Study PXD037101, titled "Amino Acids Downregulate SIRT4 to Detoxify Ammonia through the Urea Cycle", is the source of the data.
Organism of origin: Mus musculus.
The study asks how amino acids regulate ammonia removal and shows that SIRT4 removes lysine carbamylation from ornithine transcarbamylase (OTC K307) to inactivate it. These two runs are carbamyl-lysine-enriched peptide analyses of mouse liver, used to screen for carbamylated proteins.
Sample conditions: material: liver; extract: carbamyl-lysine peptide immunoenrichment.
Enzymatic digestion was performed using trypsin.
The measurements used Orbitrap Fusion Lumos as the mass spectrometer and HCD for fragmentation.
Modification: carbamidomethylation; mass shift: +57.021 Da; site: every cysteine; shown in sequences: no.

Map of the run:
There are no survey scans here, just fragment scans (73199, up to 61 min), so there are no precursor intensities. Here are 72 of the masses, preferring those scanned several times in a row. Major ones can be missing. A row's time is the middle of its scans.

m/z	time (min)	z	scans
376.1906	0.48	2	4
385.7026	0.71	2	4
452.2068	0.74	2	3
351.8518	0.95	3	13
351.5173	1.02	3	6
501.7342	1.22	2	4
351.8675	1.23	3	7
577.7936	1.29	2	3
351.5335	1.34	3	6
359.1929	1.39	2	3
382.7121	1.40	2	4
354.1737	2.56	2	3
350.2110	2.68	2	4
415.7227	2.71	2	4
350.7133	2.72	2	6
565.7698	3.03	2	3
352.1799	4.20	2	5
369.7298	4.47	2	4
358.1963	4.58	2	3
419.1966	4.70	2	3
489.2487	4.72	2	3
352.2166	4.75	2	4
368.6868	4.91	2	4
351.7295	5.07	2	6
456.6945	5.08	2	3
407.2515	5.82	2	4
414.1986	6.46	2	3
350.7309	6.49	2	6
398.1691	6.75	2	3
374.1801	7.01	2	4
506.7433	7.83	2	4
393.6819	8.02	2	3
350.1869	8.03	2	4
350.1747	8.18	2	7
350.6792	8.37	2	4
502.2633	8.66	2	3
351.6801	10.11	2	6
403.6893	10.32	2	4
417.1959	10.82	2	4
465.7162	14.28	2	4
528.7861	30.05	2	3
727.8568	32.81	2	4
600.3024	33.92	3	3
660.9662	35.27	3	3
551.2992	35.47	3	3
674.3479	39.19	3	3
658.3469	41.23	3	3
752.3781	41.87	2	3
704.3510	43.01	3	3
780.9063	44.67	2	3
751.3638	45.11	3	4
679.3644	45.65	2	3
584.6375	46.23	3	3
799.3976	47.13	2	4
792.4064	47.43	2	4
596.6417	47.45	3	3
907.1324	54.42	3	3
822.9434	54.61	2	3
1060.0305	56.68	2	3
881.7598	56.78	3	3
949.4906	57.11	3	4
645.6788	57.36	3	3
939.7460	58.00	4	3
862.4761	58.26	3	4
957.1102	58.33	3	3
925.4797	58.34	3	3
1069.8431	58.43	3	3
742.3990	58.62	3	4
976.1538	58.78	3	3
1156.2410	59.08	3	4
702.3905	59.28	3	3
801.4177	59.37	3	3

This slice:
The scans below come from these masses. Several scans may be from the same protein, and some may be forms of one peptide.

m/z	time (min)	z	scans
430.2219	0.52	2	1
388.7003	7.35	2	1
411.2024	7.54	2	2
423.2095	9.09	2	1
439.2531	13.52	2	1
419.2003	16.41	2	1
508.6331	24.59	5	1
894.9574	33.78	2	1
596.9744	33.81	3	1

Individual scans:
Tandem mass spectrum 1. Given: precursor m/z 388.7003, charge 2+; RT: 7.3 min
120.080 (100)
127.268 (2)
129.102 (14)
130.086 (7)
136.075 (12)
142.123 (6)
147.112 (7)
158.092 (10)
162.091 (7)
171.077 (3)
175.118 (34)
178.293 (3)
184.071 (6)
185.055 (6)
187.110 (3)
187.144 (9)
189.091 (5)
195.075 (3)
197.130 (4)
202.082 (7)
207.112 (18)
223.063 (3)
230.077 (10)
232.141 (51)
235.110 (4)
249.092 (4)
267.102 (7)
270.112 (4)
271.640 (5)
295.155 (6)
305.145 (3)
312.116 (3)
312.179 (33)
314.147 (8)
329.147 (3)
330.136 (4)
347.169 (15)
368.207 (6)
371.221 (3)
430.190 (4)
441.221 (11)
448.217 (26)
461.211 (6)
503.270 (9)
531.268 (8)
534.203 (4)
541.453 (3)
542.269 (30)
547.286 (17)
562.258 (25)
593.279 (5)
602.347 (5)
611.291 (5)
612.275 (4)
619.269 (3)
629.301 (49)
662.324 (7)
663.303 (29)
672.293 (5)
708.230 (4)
Peptide: ITTNDGR
Confidence: confident, 99%
Protein: Deubiquitinating protein VCPIP1 (Vcpip1, Q8CDG3)
Ions assigned: 232.14 -> y2 | 175.12 -> y1 | 663.30 -> y6 | 562.26 -> y5 | 347.17 -> y3 | 158.09 -> y1-NH3 | 187.14 -> a2 | 461.21 -> y4 | 197.13 -> b2-H2O | 330.14 -> y3-NH3

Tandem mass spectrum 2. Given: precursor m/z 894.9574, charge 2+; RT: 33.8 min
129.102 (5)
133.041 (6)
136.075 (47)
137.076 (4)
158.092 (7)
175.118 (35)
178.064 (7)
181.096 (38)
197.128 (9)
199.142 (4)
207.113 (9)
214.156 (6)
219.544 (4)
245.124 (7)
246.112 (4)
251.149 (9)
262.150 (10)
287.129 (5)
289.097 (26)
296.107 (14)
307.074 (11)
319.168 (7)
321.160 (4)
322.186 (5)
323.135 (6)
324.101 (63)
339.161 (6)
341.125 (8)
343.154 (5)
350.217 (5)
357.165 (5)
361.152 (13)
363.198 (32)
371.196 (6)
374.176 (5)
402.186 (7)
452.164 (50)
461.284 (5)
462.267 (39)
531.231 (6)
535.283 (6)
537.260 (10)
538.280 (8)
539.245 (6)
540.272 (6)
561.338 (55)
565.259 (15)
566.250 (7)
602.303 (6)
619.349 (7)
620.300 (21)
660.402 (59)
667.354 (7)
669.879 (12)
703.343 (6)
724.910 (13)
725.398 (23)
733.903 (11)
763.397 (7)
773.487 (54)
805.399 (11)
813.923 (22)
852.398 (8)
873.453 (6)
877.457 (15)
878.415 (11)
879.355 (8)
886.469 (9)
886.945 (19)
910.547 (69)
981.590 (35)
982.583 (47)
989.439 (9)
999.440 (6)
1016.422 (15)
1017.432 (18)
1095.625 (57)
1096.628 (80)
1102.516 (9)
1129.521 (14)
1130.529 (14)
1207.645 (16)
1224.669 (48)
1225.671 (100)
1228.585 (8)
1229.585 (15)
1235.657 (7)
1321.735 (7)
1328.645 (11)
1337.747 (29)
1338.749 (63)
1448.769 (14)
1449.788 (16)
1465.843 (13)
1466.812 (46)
Peptide: YCQLENAHLVVVTSR
Confidence: confident, 99%
Protein: Asialoglycoprotein receptor 1 (Asgr1, P34927)
Ions assigned: 910.55 -> y8 | 324.10 -> b2 | 660.40 -> y6 | 1095.63 -> y10 | 561.34 -> y5 | 773.49 -> y7 | 452.16 -> b3 | 1224.67 -> y11 | 136.08 -> immonium Y | 462.27 -> y4 | 981.59 -> y9 | 175.12 -> y1 | 363.20 -> y3 | 1337.75 -> y12 | 289.10 -> internal CQ | 1017.43 -> b8 isotope | 1207.65 -> y11-NH3 | 565.26 -> b9(2+) | 1016.42 -> b8 | 1130.53 -> b9 isotope | 1129.52 -> b9 | 296.11 -> a2 | 1448.77 -> y13-NH3 | 262.15 -> y2 | 251.15 -> internal HL | 879.36 -> b7 | 1228.59 -> b10 | 245.12 -> y2-NH3 | 158.09 -> y1-NH3 | 133.04 -> immonium C(cam) | 322.19 -> internal AHL | 350.22 -> internal HLV

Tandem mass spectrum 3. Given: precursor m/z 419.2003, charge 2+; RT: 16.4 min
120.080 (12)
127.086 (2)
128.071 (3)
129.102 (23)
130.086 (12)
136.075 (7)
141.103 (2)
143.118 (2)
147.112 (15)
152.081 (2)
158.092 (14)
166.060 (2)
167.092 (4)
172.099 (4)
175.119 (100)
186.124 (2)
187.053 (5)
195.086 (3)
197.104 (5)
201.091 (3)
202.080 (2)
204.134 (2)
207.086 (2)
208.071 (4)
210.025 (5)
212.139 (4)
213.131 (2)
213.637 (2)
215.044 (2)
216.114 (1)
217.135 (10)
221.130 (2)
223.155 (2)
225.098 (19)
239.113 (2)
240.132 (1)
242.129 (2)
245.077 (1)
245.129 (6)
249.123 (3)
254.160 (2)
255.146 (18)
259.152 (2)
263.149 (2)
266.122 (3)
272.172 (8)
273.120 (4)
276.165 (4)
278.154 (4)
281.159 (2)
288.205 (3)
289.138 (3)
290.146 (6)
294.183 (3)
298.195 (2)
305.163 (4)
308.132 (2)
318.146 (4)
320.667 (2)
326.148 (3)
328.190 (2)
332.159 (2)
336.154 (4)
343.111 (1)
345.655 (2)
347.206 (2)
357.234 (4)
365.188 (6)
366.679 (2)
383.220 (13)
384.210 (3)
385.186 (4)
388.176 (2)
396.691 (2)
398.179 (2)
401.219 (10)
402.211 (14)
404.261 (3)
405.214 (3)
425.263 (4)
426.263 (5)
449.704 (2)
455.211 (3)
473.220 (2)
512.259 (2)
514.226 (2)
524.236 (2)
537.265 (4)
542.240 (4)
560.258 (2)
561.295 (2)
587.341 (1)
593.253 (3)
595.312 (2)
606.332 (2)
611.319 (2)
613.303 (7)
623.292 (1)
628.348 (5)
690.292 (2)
Peptide: SHTFSMK
Confidence: confident, 99%
Protein: Tripartite motif-containing 12C (Trim12c, D3Z3L3)
Ions assigned: 129.10 -> y1-H2O | 225.10 -> b2 | 147.11 -> y1 | 130.09 -> y1-NH3 | 120.08 -> immonium F | 613.30 -> y5 | 365.19 -> y3 | 197.10 -> a2 | 542.24 -> b5-H2O | 278.15 -> y2 | 326.15 -> b3 | 455.21 -> b4-H2O | 473.22 -> b4 | 308.13 -> b3-H2O | 512.26 -> y4 | 560.26 -> b5 | 366.68 -> y6-H2O(2+) | 207.09 -> b2-H2O

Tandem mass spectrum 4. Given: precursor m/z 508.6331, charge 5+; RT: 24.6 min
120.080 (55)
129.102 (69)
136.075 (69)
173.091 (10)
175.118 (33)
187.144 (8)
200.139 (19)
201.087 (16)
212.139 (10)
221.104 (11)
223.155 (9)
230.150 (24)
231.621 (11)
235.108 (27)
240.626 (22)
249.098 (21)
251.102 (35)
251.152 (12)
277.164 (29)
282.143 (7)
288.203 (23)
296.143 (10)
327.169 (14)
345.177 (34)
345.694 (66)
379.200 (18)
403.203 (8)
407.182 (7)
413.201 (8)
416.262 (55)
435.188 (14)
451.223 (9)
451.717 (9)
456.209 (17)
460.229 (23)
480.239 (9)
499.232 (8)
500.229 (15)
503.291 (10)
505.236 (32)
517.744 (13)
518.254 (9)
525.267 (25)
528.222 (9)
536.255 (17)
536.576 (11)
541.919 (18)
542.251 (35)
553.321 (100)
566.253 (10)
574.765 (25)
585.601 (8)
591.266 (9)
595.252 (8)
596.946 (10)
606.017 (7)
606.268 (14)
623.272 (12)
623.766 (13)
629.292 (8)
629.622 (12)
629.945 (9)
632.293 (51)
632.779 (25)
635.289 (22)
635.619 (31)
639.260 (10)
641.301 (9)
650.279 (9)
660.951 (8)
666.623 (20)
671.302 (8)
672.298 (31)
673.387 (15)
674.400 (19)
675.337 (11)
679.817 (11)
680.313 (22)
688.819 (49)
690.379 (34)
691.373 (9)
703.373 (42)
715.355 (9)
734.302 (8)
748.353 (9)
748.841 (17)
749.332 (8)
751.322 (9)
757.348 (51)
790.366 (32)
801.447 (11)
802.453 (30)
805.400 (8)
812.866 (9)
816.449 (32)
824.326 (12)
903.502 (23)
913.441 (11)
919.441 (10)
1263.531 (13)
Peptide: TKDYQDFQHLDNDNDHHQLR
Confidence: confident, 99%
Protein: Asialoglycoprotein receptor 1 (Asgr1, P34927)
Ions assigned: 553.32 -> y4 | 136.08 -> immonium Y | 345.69 -> y5(2+) | 120.08 -> immonium F | 416.26 -> y3 | 757.35 -> y12(2+) | 688.82 -> y11(2+) | 690.38 -> y5 | 345.18 -> b3 | 175.12 -> y1 | 505.24 -> y12(3+) | 635.62 -> y15(3+) isotope | 277.16 -> y4(2+) | 574.77 -> y9(2+) | 230.15 -> b2 | 460.23 -> y7(2+) | 288.20 -> y2 | 635.29 -> y15(3+) | 680.31 -> y11-NH3(2+) | 748.84 -> y12-NH3(2+) | 327.17 -> b3-H2O | 1263.53 -> y10 | 517.74 -> y8(2+) | 623.77 -> y10-NH3(2+) | 251.15 -> internal HL | 623.27 -> y10-H2O(2+) | 679.82 -> y11-H2O(2+) | 919.44 -> y7 | 173.09 -> b3(2+) | 596.95 -> y14(3+) | 212.14 -> b2-H2O | 566.25 -> y9-NH3(2+) | 223.16 -> internal HL-CO | 748.35 -> y12-H2O(2+) | 451.22 -> y7-H2O(2+) | 528.22 -> internal DFQH | 451.72 -> y7-NH3(2+) | 751.32 -> b6 | 812.87 -> y13-NH3(2+) | 403.20 -> y6(2+) | 805.40 -> y6 | 734.30 -> b6-NH3

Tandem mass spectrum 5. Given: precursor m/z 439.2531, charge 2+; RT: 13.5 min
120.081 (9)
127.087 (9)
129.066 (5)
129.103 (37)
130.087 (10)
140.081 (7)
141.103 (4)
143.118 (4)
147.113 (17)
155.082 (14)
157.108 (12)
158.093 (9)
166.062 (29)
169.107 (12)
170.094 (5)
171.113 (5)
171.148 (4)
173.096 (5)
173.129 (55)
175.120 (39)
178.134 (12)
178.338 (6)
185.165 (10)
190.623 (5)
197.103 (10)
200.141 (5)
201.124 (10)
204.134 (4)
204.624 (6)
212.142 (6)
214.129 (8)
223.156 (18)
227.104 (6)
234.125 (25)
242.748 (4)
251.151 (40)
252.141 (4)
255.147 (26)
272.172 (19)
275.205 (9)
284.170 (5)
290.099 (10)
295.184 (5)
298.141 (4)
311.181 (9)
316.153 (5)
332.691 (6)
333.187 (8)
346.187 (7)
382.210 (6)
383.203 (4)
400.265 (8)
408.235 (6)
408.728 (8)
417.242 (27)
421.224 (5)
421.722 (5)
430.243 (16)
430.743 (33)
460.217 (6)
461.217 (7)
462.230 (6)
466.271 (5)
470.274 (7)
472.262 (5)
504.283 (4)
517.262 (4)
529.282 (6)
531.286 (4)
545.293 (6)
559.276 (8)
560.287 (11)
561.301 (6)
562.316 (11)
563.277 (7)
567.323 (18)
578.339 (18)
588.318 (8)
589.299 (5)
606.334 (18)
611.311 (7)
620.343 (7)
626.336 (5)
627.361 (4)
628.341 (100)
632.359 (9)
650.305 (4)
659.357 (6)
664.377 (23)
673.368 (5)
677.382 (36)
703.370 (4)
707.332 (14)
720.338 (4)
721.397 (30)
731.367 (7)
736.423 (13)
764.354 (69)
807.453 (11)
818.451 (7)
Peptide: RGPPPTPR
Confidence: confident, 99%
Protein: Asialoglycoprotein receptor 1 (Asgr1, P34927)
Ions assigned: 175.12 -> y1 | 430.74 -> precursor-NH3(2+) | 721.40 -> y7 | 255.15 -> y2-NH3 | 664.38 -> y6 | 272.17 -> y2 | 567.32 -> y5 | 578.34 -> a6 | 606.33 -> b6 | 430.24 -> precursor-H2O(2+) | 157.11 -> y1-H2O | 197.10 -> b2-NH3 | 311.18 -> b3 | 158.09 -> y1-NH3 | 588.32 -> b6-H2O | 214.13 -> b2 | 470.27 -> y4 | 408.24 -> b4 | 332.69 -> y6(2+) | 204.62 -> b4(2+) | 284.17 -> y5(2+) | 589.30 -> b6-NH3

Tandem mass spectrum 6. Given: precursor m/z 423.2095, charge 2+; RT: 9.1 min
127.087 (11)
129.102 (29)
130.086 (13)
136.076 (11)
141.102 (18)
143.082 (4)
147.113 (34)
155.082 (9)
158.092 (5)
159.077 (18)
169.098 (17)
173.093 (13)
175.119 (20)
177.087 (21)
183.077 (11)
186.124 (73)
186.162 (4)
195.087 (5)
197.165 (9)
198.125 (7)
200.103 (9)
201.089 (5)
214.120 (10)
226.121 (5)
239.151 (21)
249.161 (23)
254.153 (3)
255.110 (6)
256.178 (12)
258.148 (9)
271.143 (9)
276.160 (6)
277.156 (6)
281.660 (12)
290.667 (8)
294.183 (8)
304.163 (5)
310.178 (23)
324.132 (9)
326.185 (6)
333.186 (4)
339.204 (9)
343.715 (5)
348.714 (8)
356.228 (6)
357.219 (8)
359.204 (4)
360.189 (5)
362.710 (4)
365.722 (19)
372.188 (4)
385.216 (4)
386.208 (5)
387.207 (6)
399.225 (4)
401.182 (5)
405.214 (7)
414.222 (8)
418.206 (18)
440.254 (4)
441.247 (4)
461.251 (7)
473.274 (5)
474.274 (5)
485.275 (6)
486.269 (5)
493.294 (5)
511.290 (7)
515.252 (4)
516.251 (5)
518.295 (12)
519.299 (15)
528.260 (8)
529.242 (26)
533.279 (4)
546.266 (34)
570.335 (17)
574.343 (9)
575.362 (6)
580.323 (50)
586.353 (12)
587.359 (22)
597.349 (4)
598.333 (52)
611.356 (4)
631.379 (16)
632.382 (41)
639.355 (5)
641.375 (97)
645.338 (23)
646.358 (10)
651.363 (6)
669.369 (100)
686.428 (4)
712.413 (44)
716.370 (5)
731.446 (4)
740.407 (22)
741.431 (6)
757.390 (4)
Peptide: EAVQNER
Confidence: fairly confident, 90%
Protein: Hepatocyte nuclear factor 4-alpha (Hnf4a, P49698) (or a close relative)
Ions assigned: 546.27 -> y4 | 529.24 -> y4-NH3 | 645.34 -> y5 | 175.12 -> y1 | 418.21 -> y3 | 173.09 -> a2 | 183.08 -> b2-H2O | 528.26 -> y4-H2O | 304.16 -> y2 | 158.09 -> y1-NH3 | 201.09 -> b2 | 401.18 -> y3-NH3 | 716.37 -> y6

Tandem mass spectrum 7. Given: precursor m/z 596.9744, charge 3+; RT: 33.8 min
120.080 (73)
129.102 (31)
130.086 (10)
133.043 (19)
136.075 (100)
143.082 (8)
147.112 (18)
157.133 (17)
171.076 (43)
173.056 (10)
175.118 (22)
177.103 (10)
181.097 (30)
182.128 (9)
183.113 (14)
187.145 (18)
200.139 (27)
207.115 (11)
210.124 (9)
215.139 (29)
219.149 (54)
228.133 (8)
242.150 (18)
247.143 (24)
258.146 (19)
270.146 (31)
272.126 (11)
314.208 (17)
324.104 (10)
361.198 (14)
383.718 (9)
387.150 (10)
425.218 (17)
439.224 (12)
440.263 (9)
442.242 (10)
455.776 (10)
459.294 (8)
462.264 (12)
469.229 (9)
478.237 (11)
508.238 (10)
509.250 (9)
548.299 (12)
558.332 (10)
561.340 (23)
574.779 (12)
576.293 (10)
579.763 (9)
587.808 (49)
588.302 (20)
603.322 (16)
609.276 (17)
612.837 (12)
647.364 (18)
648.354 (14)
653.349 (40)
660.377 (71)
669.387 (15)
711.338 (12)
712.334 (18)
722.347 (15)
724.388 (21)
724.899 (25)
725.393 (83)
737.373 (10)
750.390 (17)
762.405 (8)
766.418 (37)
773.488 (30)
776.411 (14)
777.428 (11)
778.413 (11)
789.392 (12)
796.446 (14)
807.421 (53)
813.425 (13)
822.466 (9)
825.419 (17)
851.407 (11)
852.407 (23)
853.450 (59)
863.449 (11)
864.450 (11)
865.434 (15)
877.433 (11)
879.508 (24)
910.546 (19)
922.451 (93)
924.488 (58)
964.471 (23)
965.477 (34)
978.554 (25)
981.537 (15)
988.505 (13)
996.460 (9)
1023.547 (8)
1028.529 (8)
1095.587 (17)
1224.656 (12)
Same neutral mass as scan 2, at another charge and at about the same time. Shared peaks include that scan's b2, y1, y4, y5, y7, y8 and y11.
Peptide: YCQLENAHLVVVTSR
Confidence: confident, 99%
Protein: Asialoglycoprotein receptor 1 (Asgr1, P34927)
Ions assigned: 136.08 -> immonium Y | 660.38 -> y12-H2O(2+) | 773.49 -> y7 | 724.90 -> y13-NH3(2+) | 561.34 -> y5 | 175.12 -> y1 | 133.04 -> immonium C(cam) | 910.55 -> y8 | 669.39 -> y12(2+) | 813.43 -> y14(2+) | 462.26 -> y4 | 612.84 -> y11(2+) | 1224.66 -> y11 | 455.78 -> y8(2+) | 324.10 -> b2

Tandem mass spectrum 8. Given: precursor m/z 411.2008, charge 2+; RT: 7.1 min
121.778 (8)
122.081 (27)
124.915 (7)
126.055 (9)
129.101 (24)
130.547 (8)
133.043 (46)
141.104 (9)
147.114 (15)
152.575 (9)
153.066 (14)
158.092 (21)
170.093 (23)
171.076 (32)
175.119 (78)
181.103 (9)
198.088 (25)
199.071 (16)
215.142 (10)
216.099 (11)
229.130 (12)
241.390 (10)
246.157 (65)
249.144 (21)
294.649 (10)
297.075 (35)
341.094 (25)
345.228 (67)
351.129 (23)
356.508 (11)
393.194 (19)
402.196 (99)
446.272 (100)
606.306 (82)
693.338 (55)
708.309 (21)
Peptide: QSCTVAR
Confidence: confident, 99%
Protein: 55 kDa erythrocyte membrane protein (Mpp1, P70290)
Ions assigned: 446.27 -> y4 | 402.20 -> precursor-H2O(2+) | 606.31 -> y5 | 175.12 -> y1 | 345.23 -> y3 | 246.16 -> y2 | 693.34 -> y6 | 133.04 -> immonium C(cam) | 198.09 -> b2-H2O | 158.09 -> y1-NH3 | 199.07 -> b2-NH3 | 229.13 -> y2-NH3 | 216.10 -> b2 | 294.65 -> y5-H2O(2+)

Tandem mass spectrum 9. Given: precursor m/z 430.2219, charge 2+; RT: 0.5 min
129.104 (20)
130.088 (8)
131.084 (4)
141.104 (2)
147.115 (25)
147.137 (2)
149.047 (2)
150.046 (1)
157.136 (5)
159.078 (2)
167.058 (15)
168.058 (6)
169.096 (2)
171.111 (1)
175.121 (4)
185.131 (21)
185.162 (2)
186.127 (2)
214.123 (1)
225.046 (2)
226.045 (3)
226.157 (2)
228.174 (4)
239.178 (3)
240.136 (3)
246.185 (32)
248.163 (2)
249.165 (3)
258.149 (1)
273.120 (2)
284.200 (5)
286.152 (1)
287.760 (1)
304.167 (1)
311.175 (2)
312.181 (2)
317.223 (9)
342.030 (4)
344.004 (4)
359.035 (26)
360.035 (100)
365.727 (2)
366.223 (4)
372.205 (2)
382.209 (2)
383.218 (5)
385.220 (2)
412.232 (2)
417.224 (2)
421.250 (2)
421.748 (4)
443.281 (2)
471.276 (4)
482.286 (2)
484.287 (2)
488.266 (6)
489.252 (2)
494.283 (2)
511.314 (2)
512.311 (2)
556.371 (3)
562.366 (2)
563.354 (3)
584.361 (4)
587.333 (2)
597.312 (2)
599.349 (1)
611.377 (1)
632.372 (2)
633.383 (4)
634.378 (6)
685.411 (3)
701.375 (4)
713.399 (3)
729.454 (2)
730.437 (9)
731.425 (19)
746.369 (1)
Peptide: SANVANQR
Confidence: fairly confident, 90%
Protein: Proline-serine-threonine phosphatase-interacting protein 2 (Pstpip2, Q99M15)
Ions assigned: 488.27 -> y4 | 175.12 -> y1 | 701.38 -> y6 | 131.08 -> a2 | 587.33 -> y5 | 159.08 -> b2 | 417.22 -> y3 | 273.12 -> b3 | 286.15 -> y2-NH3

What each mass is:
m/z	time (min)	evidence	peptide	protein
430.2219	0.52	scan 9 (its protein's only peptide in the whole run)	SANVANQR	Pstpip2 (rests on one peptide)
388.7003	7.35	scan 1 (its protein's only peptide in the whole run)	ITTNDGR	Vcpip1 (rests on one peptide)
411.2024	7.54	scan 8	QSCTVAR	Mpp1
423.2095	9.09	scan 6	EAVQNER	Hnf4a (or a close relative)
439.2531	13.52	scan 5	RGPPPTPR	Asgr1
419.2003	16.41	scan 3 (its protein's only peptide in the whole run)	SHTFSMK	Trim12c (rests on one peptide)
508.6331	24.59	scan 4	TKDYQDFQHLDNDNDHHQLR	Asgr1
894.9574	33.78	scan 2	YCQLENAHLVVVTSR	Asgr1
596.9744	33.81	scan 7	YCQLENAHLVVVTSR	Asgr1

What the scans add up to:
- Scans 2, 4, 5 and 7: 3 peptides of Asialoglycoprotein receptor 1 (Asgr1, P34927). These scans cover residues 2-29 and 180-194 of its 284 residues.